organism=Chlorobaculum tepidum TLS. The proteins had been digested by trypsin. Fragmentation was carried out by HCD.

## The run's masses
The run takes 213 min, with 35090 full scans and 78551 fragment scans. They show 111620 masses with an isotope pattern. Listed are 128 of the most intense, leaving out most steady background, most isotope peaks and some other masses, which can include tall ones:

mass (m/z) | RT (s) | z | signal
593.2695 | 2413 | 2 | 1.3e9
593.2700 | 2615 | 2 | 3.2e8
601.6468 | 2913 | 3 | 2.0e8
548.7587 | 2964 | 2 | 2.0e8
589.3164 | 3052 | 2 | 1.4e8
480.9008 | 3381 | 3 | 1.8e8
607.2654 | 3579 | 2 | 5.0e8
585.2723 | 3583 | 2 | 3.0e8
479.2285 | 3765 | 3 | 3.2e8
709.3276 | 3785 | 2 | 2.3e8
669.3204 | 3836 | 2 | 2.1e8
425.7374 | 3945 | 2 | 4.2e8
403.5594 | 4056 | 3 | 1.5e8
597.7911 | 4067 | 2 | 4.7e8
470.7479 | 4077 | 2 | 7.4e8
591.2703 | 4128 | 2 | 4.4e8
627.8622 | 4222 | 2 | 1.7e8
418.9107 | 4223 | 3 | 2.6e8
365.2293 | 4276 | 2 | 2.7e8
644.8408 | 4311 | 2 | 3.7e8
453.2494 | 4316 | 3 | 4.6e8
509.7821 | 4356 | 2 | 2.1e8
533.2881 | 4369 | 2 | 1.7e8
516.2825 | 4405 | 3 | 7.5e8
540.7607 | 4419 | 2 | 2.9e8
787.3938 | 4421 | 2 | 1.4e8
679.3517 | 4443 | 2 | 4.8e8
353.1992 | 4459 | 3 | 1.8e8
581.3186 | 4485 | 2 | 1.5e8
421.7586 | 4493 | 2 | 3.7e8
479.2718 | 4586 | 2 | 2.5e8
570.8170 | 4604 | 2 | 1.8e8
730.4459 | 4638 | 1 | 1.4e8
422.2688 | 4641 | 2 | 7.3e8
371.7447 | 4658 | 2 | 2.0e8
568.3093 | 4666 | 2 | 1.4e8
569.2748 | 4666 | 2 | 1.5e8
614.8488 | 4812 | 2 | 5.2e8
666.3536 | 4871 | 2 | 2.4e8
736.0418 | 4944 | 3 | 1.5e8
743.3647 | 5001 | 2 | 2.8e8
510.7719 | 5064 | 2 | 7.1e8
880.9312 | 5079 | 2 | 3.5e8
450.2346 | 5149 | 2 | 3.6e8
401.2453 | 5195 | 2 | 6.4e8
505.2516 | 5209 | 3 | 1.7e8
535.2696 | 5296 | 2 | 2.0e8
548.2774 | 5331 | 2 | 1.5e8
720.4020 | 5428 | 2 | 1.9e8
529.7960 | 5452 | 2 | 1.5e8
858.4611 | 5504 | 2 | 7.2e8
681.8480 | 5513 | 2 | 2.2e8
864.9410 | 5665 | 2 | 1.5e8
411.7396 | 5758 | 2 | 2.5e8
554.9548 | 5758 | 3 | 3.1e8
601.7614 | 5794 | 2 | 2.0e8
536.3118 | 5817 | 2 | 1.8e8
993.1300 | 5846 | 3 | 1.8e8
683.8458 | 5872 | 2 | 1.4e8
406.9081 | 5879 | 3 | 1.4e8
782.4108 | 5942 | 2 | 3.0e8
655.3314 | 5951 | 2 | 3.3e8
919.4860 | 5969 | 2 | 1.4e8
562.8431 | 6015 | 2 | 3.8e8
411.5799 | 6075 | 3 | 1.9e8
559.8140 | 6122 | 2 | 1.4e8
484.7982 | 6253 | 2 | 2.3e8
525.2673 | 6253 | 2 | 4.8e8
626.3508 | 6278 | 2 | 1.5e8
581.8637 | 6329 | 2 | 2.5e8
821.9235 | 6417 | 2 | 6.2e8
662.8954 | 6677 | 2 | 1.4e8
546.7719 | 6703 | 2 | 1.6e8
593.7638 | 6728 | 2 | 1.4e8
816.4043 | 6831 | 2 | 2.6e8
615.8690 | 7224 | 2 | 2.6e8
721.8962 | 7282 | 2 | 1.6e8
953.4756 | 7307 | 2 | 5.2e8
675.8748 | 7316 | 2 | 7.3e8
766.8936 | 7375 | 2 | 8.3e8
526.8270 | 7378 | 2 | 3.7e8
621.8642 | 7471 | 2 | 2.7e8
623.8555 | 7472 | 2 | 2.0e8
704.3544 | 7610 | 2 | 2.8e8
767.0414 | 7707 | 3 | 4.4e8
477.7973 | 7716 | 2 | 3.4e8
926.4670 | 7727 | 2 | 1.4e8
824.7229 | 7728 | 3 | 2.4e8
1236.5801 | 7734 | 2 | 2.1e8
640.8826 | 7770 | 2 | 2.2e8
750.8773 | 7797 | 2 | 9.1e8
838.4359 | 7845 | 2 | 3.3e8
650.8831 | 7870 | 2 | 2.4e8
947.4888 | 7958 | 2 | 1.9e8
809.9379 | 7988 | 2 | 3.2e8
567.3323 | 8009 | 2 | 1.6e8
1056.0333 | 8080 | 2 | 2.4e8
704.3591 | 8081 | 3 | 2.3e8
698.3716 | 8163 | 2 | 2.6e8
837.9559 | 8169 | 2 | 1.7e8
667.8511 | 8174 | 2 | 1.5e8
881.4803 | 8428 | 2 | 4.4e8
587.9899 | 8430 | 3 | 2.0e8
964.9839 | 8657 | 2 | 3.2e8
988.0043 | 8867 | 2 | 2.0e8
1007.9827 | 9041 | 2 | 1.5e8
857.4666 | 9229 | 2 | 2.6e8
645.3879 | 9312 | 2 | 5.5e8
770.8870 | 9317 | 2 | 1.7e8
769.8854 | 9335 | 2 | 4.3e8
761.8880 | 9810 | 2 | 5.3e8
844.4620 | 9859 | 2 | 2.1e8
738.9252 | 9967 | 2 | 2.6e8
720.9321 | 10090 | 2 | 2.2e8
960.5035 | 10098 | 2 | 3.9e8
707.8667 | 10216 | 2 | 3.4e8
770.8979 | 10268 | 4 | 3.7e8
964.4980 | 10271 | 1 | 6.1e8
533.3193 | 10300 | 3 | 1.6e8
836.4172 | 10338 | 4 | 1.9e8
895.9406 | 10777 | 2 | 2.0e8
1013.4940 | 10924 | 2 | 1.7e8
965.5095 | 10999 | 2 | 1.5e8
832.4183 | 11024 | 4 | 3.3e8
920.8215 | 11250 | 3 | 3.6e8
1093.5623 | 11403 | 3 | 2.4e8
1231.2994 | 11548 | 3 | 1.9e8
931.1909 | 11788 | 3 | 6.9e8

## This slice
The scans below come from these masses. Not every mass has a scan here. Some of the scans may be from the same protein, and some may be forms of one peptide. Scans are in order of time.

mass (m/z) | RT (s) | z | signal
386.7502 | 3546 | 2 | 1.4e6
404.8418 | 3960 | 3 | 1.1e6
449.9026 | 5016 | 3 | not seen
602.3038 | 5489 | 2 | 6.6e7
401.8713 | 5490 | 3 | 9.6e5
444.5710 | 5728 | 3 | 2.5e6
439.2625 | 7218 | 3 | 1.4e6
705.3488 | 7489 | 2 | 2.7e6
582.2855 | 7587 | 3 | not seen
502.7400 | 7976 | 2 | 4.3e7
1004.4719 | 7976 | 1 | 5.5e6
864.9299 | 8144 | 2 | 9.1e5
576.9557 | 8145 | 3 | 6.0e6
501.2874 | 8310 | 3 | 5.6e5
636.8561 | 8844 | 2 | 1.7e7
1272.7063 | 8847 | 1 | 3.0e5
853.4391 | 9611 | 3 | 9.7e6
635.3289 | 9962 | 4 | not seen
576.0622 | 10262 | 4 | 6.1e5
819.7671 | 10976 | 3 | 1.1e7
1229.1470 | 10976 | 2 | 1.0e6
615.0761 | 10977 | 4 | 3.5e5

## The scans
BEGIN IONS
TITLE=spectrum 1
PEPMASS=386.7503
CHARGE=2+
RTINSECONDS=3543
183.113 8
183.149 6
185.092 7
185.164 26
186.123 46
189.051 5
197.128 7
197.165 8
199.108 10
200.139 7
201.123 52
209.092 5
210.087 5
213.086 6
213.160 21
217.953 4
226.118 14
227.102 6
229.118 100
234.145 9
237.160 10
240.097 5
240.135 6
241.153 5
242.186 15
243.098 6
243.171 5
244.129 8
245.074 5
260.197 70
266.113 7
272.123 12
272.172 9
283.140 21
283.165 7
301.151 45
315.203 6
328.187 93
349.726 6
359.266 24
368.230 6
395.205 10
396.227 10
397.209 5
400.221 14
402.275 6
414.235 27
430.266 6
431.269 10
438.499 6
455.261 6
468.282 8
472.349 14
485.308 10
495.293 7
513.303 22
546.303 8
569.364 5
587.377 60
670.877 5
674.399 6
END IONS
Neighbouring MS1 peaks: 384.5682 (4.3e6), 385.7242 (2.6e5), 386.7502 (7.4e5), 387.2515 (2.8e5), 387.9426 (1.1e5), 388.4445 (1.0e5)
Likeliest peptide: GKDIVIK
Est. probability: 90%
From: Pyruvate, phosphate dikinase (ppd, Q8KBV0)
Peak annotations: [(186.123, "b2"), (199.108, "b4-NH3(2+)"), (242.186, "y2-H2O"), (243.171, "y2-NH3"), (260.197, "y2"), (283.140, "b3-H2O"), (301.151, "b3"), (328.187, "internal DIV"), (349.726, "y6-NH3(2+)"), (359.266, "y3"), (396.227, "b4-H2O"), (397.209, "b4-NH3"), (414.235, "b4"), (472.349, "y4"), (485.308, "a5"), (495.293, "b5-H2O"), (513.303, "b5"), (569.364, "y5-H2O"), (587.377, "y5")]

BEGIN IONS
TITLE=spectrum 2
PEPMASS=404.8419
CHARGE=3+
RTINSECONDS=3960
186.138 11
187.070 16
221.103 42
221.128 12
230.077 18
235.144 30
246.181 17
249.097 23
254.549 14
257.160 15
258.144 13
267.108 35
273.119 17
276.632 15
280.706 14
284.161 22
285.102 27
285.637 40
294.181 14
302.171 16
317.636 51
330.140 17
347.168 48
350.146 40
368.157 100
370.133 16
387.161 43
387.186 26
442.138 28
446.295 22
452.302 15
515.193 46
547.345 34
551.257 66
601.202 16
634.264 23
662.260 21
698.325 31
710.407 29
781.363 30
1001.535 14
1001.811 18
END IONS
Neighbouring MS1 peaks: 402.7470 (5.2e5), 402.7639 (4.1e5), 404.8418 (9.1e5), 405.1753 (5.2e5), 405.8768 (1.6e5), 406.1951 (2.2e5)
Likeliest peptide: TEHM[Oxidation]FFGGDR
Est. probability: 90%
From: Pyruvate, phosphate dikinase (ppd, Q8KBV0)
Peak annotations: [(230.077, "internal GGD"), (249.097, "b4-H2O(2+)"), (273.119, "y2-NH3"), (330.140, "y3-NH3"), (347.168, "y3"), (350.146, "b3-H2O"), (368.157, "b3"), (387.161, "y4-NH3"), (515.193, "b4"), (551.257, "y5"), (634.264, "a5"), (662.260, "b5"), (698.325, "y6"), (781.363, "y7-CH4SO")]

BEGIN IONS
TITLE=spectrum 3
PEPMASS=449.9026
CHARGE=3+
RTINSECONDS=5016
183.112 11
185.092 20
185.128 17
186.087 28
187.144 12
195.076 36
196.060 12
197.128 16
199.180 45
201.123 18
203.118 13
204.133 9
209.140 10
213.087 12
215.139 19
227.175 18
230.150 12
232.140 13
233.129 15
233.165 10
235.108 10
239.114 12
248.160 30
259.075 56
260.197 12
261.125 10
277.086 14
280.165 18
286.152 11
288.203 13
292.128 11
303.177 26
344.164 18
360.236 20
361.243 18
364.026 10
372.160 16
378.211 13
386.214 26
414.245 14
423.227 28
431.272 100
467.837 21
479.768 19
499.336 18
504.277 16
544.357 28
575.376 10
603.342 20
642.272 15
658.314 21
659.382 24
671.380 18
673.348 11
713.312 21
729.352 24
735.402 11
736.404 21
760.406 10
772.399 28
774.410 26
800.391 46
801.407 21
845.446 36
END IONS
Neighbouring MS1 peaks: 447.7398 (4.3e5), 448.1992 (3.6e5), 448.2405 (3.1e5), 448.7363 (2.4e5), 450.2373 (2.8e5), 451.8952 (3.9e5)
Likeliest peptide: EM[Oxidation]ILADDIAGRK
Est. probability: 99%
From: Pyruvate, phosphate dikinase (ppd, Q8KBV0)
Peak annotations: [(213.087, "b2-CH4SO"), (259.075, "b2-H2O"), (277.086, "b2"), (360.236, "y3"), (372.160, "b3-H2O"), (414.245, "y4-NH3"), (423.227, "y8(2+)"), (431.272, "y4"), (479.768, "y9(2+)"), (544.357, "y5"), (659.382, "y6"), (774.410, "y7"), (845.446, "y8")]

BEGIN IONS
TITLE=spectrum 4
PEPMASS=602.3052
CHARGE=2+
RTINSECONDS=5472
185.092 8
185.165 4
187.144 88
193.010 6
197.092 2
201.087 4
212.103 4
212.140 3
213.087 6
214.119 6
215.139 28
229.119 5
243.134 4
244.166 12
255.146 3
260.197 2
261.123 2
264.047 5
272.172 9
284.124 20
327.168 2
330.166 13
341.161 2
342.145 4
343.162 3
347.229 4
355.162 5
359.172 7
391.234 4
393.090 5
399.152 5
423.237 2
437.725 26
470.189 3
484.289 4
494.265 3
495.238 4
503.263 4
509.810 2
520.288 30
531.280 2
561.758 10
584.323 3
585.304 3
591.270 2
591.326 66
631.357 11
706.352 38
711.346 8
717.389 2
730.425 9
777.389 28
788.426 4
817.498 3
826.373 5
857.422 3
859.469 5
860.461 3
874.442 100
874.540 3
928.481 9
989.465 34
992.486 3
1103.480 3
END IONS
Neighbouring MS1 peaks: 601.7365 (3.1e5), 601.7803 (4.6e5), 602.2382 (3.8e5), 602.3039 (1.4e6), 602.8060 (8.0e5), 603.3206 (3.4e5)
Likeliest peptide: TLDPADAPTFR
Est. probability: 99%
From: Pyruvate, phosphate dikinase (ppd, Q8KBV0)
Peak annotations: [(185.092, "internal DP-CO"), (187.144, "a2"), (213.087, "internal DP"), (215.139, "b2"), (229.119, "internal LD"), (284.124, "internal DPA"), (330.166, "b3"), (355.162, "internal PADA"), (399.152, "internal DPAD"), (423.237, "y3"), (437.725, "y8(2+)"), (495.238, "y9(2+)"), (503.263, "y4-NH3"), (520.288, "y4"), (591.326, "y5"), (706.352, "y6"), (777.389, "y7"), (857.422, "y8-NH3"), (874.442, "y8"), (989.465, "y9")]

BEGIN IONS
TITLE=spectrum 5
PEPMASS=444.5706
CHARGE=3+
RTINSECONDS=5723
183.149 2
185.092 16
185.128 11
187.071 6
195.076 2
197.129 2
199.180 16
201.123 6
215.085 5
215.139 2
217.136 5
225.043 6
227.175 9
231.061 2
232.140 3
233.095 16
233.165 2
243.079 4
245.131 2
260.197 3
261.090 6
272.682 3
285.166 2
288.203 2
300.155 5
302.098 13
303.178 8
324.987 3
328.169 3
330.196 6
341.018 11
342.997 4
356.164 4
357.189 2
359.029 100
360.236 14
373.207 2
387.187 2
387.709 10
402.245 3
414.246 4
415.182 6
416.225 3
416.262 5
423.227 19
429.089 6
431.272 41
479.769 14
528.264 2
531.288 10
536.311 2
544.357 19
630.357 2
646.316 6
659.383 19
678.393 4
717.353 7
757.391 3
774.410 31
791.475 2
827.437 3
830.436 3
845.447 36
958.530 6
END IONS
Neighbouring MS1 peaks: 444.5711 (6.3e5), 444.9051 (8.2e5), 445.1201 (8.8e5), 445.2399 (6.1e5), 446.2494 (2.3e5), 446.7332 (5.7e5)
Relative to scan 3, the neutral mass is about 16.00 Da lighter. Recurring here: scan 3's y3, y4, y5, y6, y7, y8, y8(2+) and y9(2+). Moved by the same mass: that scan's b2 to 261.090.
Likeliest peptide: EMILADDIAGRK
Est. probability: 99%
From: Pyruvate, phosphate dikinase (ppd, Q8KBV0)
Peak annotations: [(185.128, "internal LA"), (187.071, "internal AD"), (199.180, "internal IL-CO"), (217.136, "internal MI-CO"), (227.175, "internal IL"), (231.061, "internal DD"), (233.095, "a2"), (243.079, "b2-H2O"), (245.131, "internal MI"), (261.090, "b2"), (272.682, "y5(2+)"), (285.166, "internal AGR"), (300.155, "internal LAD"), (302.098, "internal ADD"), (330.196, "y6(2+)"), (356.164, "b3-H2O"), (360.236, "y3"), (387.709, "y7(2+)"), (414.246, "y4-NH3"), (415.182, "internal LADD"), (423.227, "y8(2+)"), (431.272, "y4"), (479.769, "y9(2+)"), (536.311, "y10(2+)"), (544.357, "y5"), (659.383, "y6"), (774.410, "y7"), (827.437, "y8-H2O"), (845.447, "y8"), (958.530, "y9")]

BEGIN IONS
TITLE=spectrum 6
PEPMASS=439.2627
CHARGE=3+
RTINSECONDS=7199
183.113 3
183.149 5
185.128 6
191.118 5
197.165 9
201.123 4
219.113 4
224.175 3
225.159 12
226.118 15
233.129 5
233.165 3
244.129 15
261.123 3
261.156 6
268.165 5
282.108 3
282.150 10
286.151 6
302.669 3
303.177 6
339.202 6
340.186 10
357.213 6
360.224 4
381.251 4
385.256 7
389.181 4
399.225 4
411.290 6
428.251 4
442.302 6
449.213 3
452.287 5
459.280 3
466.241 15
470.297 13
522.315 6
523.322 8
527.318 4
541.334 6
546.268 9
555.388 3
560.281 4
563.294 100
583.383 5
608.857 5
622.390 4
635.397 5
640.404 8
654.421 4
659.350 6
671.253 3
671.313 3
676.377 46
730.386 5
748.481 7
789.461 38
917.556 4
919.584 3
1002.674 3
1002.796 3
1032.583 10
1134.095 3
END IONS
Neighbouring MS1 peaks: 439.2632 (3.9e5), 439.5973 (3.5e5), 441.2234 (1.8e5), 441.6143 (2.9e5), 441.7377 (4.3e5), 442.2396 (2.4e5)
Likeliest peptide: VALDKLLPYQR
Est. probability: 99%
From: Pyruvate, phosphate dikinase (ppd, Q8KBV0)
Peak annotations: [(185.128, "internal AL"), (233.129, "internal PY-CO"), (244.129, "internal DK"), (261.123, "internal PY"), (282.150, "y4(2+)"), (286.151, "y2-NH3"), (303.177, "y2"), (357.213, "internal LDK"), (389.181, "internal PYQ"), (399.225, "b4"), (428.251, "internal ALDK"), (449.213, "y3-NH3"), (459.280, "y7(2+)"), (466.241, "y3"), (470.297, "internal LDKL"), (527.318, "b5"), (546.268, "y4-NH3"), (563.294, "y4"), (608.857, "y10(2+)"), (622.390, "b6-H2O"), (640.404, "b6"), (659.350, "y5-NH3"), (676.377, "y5"), (789.461, "y6"), (917.556, "y7"), (1032.583, "y8")]

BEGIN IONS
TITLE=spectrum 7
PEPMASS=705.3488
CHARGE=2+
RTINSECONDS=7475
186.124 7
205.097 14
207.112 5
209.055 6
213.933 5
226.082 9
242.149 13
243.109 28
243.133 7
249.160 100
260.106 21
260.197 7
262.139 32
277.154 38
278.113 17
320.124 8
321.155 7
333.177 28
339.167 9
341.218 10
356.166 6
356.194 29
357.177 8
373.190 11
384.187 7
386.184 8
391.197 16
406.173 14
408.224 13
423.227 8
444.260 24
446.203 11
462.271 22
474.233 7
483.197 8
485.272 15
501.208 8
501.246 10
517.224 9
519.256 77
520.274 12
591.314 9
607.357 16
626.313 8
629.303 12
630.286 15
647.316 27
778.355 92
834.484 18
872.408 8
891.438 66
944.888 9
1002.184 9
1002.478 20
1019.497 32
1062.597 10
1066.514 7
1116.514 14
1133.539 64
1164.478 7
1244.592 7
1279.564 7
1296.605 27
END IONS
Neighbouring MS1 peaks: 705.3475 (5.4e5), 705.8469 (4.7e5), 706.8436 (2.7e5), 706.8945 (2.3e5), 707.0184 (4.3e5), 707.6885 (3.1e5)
Likeliest peptide: IYNQLMQWADK
Est. probability: 99%
From: Pyruvate, phosphate dikinase (ppd, Q8KBV0)
Peak annotations: [(242.149, "internal QL"), (243.109, "internal NQ"), (249.160, "a2"), (260.106, "internal MQ"), (262.139, "y2"), (277.154, "b2"), (278.113, "internal YN"), (333.177, "y3"), (356.194, "internal NQL"), (373.190, "b3-H2O"), (386.184, "internal QWA"), (391.197, "b3"), (406.173, "internal YNQ"), (501.208, "internal QWAD"), (501.246, "b4-H2O"), (517.224, "internal MQWA"), (519.256, "b4"), (629.303, "y5-H2O"), (630.286, "y5-NH3"), (647.316, "y5"), (778.355, "y6"), (891.438, "b7"), (1002.478, "y8-NH3"), (1019.497, "y8"), (1116.514, "y9-NH3"), (1133.539, "y9"), (1296.605, "y10")]

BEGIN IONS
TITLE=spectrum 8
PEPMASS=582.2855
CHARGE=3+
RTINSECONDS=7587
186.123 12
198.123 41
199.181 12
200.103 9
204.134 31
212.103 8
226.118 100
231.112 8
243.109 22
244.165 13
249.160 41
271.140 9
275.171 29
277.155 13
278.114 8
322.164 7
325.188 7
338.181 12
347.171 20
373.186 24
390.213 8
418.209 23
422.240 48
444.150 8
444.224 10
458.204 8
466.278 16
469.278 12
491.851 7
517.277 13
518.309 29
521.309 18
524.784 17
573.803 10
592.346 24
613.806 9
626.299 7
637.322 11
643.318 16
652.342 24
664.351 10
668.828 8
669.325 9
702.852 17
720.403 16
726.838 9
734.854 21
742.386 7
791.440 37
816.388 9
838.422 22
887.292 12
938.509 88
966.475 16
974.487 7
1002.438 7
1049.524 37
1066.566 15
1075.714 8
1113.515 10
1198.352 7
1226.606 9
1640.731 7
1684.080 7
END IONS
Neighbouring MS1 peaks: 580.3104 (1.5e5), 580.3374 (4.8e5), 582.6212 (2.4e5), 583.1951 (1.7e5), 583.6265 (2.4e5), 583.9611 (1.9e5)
Likeliest peptide: IYNQLM[Oxidation]QWADKYR
Est. probability: 99%
From: Pyruvate, phosphate dikinase (ppd, Q8KBV0)
Peak annotations: [(249.160, "a2"), (277.155, "b2"), (338.181, "y2"), (373.186, "b3-H2O"), (466.278, "y3"), (613.806, "y9(2+)"), (652.342, "y5"), (668.828, "y10-H2O(2+)"), (669.325, "y10-NH3(2+)"), (702.852, "y11-CH4SO(2+)"), (734.854, "y11(2+)"), (816.388, "y12(2+)"), (838.422, "y6"), (966.475, "y7"), (1049.524, "y8-CH4SO"), (1113.515, "y8"), (1226.606, "y9")]

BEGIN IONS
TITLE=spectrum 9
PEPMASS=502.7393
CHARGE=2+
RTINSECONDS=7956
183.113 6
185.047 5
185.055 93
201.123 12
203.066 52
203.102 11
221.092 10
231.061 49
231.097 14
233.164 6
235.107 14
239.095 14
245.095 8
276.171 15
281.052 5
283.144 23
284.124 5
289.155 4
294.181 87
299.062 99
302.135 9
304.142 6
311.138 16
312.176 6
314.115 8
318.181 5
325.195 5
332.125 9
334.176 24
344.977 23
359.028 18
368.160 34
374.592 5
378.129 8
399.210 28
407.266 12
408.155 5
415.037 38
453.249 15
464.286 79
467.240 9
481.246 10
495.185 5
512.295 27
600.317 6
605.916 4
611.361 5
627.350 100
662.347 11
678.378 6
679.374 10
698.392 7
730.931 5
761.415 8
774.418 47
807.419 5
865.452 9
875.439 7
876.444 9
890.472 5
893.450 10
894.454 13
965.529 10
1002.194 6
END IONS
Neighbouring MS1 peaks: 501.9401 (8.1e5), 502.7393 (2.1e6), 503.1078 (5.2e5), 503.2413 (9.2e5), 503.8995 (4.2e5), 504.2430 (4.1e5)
Likeliest peptide: DDFYGLFK
Est. probability: 99%
From: Pyruvate, phosphate dikinase (ppd, Q8KBV0)
Peak annotations: [(203.066, "a2"), (231.061, "b2"), (276.171, "y2-H2O"), (294.181, "y2"), (318.181, "internal GLF"), (334.176, "internal YGL"), (368.160, "internal FYG"), (378.129, "b3"), (407.266, "y3"), (464.286, "y4"), (481.246, "internal FYGL"), (627.350, "y5"), (774.418, "y6")]
Likely also present: FYRPLESVLSHR, 3+, precursor 501.94. Ions: b2 311.138, y2 312.176, y3 399.210, b3 467.240, y4 512.295, y5 611.361, y6 698.392, b7 893.450

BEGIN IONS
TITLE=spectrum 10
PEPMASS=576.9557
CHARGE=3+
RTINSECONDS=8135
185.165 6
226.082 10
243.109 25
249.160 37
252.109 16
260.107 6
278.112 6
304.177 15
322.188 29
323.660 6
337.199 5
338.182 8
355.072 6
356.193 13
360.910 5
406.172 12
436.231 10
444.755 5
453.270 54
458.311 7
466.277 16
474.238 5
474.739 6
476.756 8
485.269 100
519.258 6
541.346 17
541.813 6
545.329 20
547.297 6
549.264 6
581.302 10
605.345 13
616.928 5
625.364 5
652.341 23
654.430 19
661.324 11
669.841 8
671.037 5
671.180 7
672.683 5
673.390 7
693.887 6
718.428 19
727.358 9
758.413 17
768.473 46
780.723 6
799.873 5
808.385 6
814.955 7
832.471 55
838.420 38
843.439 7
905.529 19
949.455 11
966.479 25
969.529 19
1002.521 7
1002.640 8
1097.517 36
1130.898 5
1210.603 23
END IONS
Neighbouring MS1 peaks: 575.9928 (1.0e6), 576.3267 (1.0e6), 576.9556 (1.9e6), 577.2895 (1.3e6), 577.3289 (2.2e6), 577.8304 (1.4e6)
Relative to scan 8, the neutral mass is about 15.99 Da lighter. Recurring here: scan 8's y2, y3, y5, y6 and y7. Shifted by that mass, divided by the ion's charge: that scan's y8 to 1097.517, y9 to 1210.603, y12(2+) to 808.385.
Likeliest peptide: IYNQLMQWADKYR
Est. probability: 99%
From: Pyruvate, phosphate dikinase (ppd, Q8KBV0)
Peak annotations: [(249.160, "a2"), (338.182, "y2"), (356.193, "internal NQL"), (406.172, "internal YNQ"), (466.277, "y3"), (474.739, "y7-H2O(2+)"), (519.258, "b4"), (549.264, "y8(2+)"), (581.302, "y4"), (652.341, "y5"), (661.324, "y10-NH3(2+)"), (669.841, "y10(2+)"), (799.873, "y12-NH3(2+)"), (808.385, "y12(2+)"), (838.420, "y6"), (949.455, "y7-NH3"), (966.479, "y7"), (1097.517, "y8"), (1210.603, "y9")]

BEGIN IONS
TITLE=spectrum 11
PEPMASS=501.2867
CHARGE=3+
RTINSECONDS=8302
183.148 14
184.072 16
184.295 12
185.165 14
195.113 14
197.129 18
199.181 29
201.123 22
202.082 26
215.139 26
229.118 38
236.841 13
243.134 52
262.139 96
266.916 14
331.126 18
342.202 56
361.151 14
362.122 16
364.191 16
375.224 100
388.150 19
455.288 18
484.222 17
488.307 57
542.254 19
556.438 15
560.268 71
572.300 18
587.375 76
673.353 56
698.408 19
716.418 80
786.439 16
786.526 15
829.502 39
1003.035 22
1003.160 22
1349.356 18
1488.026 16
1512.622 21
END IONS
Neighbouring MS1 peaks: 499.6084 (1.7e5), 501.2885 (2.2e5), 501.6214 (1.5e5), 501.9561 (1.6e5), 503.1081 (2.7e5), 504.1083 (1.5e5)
Likeliest peptide: TKNSEILEVLIDK
Est. probability: 99%
From: Pyruvate, phosphate dikinase (ppd, Q8KBV0)
Peak annotations: [(184.072, "internal NS-H2O"), (201.123, "internal EV-CO"), (202.082, "internal NS"), (215.139, "internal EI-CO"), (229.118, "internal EV"), (243.134, "internal EI"), (262.139, "y2"), (331.126, "internal NSE"), (342.202, "internal LEV"), (375.224, "y3"), (455.288, "internal ILEV"), (488.307, "y4"), (542.254, "b5-H2O"), (560.268, "b5"), (587.375, "y5"), (673.353, "b6"), (698.408, "y6-H2O"), (716.418, "y6"), (786.439, "b7"), (829.502, "y7")]

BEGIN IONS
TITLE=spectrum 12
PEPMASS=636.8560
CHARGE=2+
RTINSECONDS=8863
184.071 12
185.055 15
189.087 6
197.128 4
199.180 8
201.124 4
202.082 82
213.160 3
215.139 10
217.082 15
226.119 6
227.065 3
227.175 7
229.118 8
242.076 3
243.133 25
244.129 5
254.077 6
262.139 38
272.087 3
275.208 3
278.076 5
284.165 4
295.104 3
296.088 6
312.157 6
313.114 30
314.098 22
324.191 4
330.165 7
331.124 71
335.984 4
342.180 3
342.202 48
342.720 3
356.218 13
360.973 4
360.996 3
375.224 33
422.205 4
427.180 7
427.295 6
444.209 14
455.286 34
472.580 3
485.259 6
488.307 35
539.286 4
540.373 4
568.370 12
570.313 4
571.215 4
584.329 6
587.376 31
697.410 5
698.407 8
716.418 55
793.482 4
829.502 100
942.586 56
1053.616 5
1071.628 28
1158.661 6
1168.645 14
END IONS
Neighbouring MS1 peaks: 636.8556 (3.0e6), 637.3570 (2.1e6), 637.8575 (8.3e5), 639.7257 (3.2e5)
Compared with scan 11, the neutral mass is about 229.14 Da lighter. The peaks in common include scan 11's y2, y3, y4, y5, y6 and y7. Shifted by that mass: scan 11's b5 to 331.124 (b3 here), b6 to 444.209 (b4 here).
Likeliest peptide: NSEILEVLIDK
Est. probability: 99%
From: Pyruvate, phosphate dikinase (ppd, Q8KBV0)
Peak annotations: [(184.071, "b2-H2O"), (185.055, "b2-NH3"), (189.087, "internal SE-CO"), (199.180, "internal IL-CO"), (201.124, "internal EV-CO"), (202.082, "b2"), (213.160, "internal VL"), (215.139, "internal EI-CO"), (217.082, "internal SE"), (227.175, "internal IL"), (229.118, "internal EV"), (243.133, "internal EI"), (244.129, "y2-H2O"), (262.139, "y2"), (312.157, "internal SEI-H2O"), (313.114, "b3-H2O"), (314.098, "b3-NH3"), (324.191, "internal LEV-H2O"), (330.165, "internal SEI"), (331.124, "b3"), (342.202, "internal LEV"), (356.218, "internal EIL"), (375.224, "y3"), (427.180, "b4-NH3"), (444.209, "b4"), (455.286, "internal ILEV"), (485.259, "internal EILE"), (488.307, "y4"), (539.286, "b5-H2O"), (587.376, "y5"), (698.407, "y6-H2O"), (716.418, "y6"), (829.502, "y7"), (942.586, "y8"), (1053.616, "y9-H2O"), (1071.628, "y9"), (1158.661, "y10")]

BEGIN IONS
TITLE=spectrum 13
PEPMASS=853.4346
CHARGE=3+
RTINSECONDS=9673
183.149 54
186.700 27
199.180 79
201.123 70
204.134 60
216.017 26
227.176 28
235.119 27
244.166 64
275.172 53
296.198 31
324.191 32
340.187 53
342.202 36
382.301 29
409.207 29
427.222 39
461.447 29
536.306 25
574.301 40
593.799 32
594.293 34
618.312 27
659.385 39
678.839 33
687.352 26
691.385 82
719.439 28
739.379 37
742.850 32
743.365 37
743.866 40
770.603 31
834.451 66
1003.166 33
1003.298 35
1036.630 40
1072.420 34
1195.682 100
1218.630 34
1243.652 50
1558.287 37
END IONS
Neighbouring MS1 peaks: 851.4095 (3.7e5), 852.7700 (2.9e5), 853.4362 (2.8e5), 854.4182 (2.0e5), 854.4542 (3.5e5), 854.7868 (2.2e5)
Likeliest peptide: LLDPPLHEFLPHTDAEIDDLAGK isolated at M+2
Est. probability: 70%
From: Pyruvate, phosphate dikinase (ppd, Q8KBV0), if the peptide is right
Peak annotations: [(199.180, "a2"), (204.134, "y2"), (227.176, "b2"), (275.172, "y3"), (324.191, "b3-H2O"), (342.202, "b3"), (536.306, "b5"), (618.312, "y6")]

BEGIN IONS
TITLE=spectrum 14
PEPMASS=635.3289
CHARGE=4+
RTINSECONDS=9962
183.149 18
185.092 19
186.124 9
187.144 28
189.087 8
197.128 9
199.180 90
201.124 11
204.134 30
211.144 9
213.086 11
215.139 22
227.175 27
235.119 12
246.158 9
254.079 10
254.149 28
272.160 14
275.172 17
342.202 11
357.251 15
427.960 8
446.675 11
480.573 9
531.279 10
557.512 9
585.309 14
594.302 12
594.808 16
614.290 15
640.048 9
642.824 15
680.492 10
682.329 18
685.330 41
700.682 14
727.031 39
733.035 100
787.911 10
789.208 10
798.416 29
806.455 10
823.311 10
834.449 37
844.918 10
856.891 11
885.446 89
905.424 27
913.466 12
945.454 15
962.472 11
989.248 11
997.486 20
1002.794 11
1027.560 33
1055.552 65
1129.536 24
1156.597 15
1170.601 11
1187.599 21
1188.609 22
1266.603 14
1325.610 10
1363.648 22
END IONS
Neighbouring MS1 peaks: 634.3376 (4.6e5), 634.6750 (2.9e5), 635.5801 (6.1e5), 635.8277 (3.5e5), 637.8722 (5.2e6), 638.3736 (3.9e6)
Likeliest peptide: LLDPPLHEFLPHTDAEID[Dehydrated]DLAGK
Est. probability: 15%
Other possibilities: LLDPPLHEFLPHTDAEIDD[Dehydrated]LAGK (15%); LLDPPLHEFLPHTDAE[Dehydrated]IDDLAGK (5%)
From: Pyruvate, phosphate dikinase (ppd, Q8KBV0), if the peptide is right
Peak annotations, taking the likeliest candidate: [(186.124, "y2-H2O"), (199.180, "a2"), (204.134, "y2"), (227.175, "b2"), (275.172, "y3"), (342.202, "b3"), (682.329, "y13(2+)"), (700.682, "y19(3+)"), (733.035, "y20(3+)"), (913.466, "y9"), (945.454, "y17(2+)"), (1129.536, "y11"), (1187.599, "b22-H2O(2+)"), (1266.603, "y12"), (1363.648, "y13")]

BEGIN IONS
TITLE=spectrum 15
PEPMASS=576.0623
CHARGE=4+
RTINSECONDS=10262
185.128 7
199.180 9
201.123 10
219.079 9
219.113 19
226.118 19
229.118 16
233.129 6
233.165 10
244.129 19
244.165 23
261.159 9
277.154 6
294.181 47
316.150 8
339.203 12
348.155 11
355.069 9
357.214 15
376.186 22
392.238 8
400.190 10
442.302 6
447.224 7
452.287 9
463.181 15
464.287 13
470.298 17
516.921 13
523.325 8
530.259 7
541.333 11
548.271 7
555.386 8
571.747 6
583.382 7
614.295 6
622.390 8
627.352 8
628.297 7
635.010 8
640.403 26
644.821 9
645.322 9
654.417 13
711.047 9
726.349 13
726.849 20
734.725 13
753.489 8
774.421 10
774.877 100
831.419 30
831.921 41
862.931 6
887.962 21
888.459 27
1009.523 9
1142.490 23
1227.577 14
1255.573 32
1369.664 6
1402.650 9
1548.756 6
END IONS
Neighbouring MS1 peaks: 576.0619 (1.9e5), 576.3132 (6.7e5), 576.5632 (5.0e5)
Compared with scan 6, the neutral mass is about 985.45 Da heavier. Shared peaks include that scan's b6. Moved by the same mass, divided by the ion's charge: that scan's y4 to 1548.756 (y12 here), y4(2+) to 774.877 (y12(2+) here).
Likeliest peptide: VALDKLLPYQRDDFYGLFK
Est. probability: 99%
From: Pyruvate, phosphate dikinase (ppd, Q8KBV0)
Peak annotations: [(277.154, "y2-NH3"), (294.181, "y2"), (357.214, "internal LDK"), (464.287, "y4"), (470.298, "internal LDKL"), (516.921, "y12(3+)"), (622.390, "b6-H2O"), (627.352, "y5"), (635.010, "y15(3+)"), (640.403, "b6"), (644.821, "y10(2+)"), (645.322, "y10(2+) M+1"), (711.047, "y17(3+)"), (726.349, "y11(2+)"), (726.849, "y11(2+) M+1"), (734.725, "y18(3+)"), (753.489, "b7"), (774.421, "y6"), (774.877, "y12(2+)"), (831.419, "y13(2+)"), (831.921, "y13(2+) M+1"), (887.962, "y14(2+)"), (888.459, "y14(2+) M+1"), (1009.523, "y16(2+)"), (1548.756, "y12")]

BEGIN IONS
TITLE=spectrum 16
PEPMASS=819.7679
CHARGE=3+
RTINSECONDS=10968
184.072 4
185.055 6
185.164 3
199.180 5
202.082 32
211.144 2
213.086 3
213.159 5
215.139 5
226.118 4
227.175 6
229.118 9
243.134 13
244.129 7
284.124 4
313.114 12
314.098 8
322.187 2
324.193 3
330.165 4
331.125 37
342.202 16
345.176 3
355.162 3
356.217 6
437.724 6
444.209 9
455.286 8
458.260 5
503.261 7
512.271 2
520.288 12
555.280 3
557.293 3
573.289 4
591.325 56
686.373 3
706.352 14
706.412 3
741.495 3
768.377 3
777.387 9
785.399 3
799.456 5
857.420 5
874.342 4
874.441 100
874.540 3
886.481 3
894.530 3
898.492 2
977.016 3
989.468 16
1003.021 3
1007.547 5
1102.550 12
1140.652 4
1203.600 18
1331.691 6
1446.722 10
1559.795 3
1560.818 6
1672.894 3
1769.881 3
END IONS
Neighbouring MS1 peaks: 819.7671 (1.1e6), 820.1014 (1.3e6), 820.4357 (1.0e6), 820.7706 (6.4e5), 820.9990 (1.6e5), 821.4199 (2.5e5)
Compared with scan 12, the neutral mass is about 1184.58 Da heavier. The peaks in common include that scan's b2, b3 and b4. Moved by the same mass: that scan's y2 to 1446.722 (y13 here), y3 to 1559.795 (y14 here), y4 to 1672.894 (y15 here).
Likeliest peptide: NSEILEVLIDKTLDPADAPTFR
Est. probability: 99%
From: Pyruvate, phosphate dikinase (ppd, Q8KBV0)
Peak annotations: [(184.072, "b2-H2O"), (185.055, "b2-NH3"), (185.164, "internal VL-CO"), (199.180, "internal IL-CO"), (202.082, "b2"), (213.086, "internal DP"), (213.159, "internal VL"), (215.139, "internal TL"), (227.175, "internal IL"), (229.118, "internal EV"), (243.134, "internal EI"), (244.129, "internal DK"), (284.124, "internal DPA"), (313.114, "b3-H2O"), (314.098, "b3-NH3"), (322.187, "y2"), (324.193, "internal LEV-H2O"), (330.165, "internal SEI"), (331.125, "b3"), (342.202, "internal LEV"), (345.176, "internal DKT"), (355.162, "internal PADA"), (356.217, "internal EIL"), (437.724, "y8(2+)"), (444.209, "b4"), (455.286, "internal ILEV"), (458.260, "internal IDKT"), (503.261, "y4-NH3"), (520.288, "y4"), (557.293, "b5"), (591.325, "y5"), (706.352, "y6"), (768.377, "b7-NH3"), (777.387, "y7"), (785.399, "b7"), (857.420, "y8-NH3"), (874.441, "y8"), (886.481, "y16(2+)"), (898.492, "b8"), (989.468, "y9"), (1007.547, "y18(2+)"), (1102.550, "y10"), (1203.600, "y11"), (1331.691, "y12"), (1446.722, "y13"), (1559.795, "y14"), (1672.894, "y15")]

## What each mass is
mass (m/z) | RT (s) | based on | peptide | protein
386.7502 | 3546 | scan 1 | GKDIVIK | ppd
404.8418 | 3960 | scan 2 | TEHM[Oxidation]FFGGDR | ppd
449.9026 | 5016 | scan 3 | EM[Oxidation]ILADDIAGRK | ppd
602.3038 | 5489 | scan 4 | TLDPADAPTFR | ppd
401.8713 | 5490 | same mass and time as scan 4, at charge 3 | TLDPADAPTFR | ppd
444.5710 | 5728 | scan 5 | EMILADDIAGRK | ppd
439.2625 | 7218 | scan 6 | VALDKLLPYQR | ppd
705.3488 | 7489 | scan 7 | IYNQLMQWADK | ppd
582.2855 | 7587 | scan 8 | IYNQLM[Oxidation]QWADKYR | ppd
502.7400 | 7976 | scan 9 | DDFYGLFK | ppd
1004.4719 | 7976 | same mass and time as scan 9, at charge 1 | DDFYGLFK | ppd
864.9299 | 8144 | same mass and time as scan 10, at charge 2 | IYNQLMQWADKYR | ppd
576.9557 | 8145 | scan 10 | IYNQLMQWADKYR | ppd
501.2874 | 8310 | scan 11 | TKNSEILEVLIDK | ppd
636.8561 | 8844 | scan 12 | NSEILEVLIDK | ppd
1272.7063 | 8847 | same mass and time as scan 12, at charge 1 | NSEILEVLIDK | ppd
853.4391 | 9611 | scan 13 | LLDPPLHEFLPHTDAEIDDLAGK isolated at M+2 (uncertain) | ppd, if the peptide is right
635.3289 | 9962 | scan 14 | LLDPPLHEFLPHTDAEID[Dehydrated]DLAGK (only a guess) | ppd, if the peptide is right
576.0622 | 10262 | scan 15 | VALDKLLPYQRDDFYGLFK | ppd
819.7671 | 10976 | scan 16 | NSEILEVLIDKTLDPADAPTFR | ppd
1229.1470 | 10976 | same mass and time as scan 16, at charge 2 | NSEILEVLIDKTLDPADAPTFR | ppd
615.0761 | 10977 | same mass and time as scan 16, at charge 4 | NSEILEVLIDKTLDPADAPTFR | ppd

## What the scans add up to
- Scans 1, 2, 3, 4, 5, 6, 7, 8, 9, 10, 11, 12, 15 and 16: 12 peptides of Pyruvate, phosphate dikinase (ppd, Q8KBV0). These scans cover residues 513-519, 540-576, 606-615 and 621-651 of its 915 residues. Scans 13 and 14 may belong here too.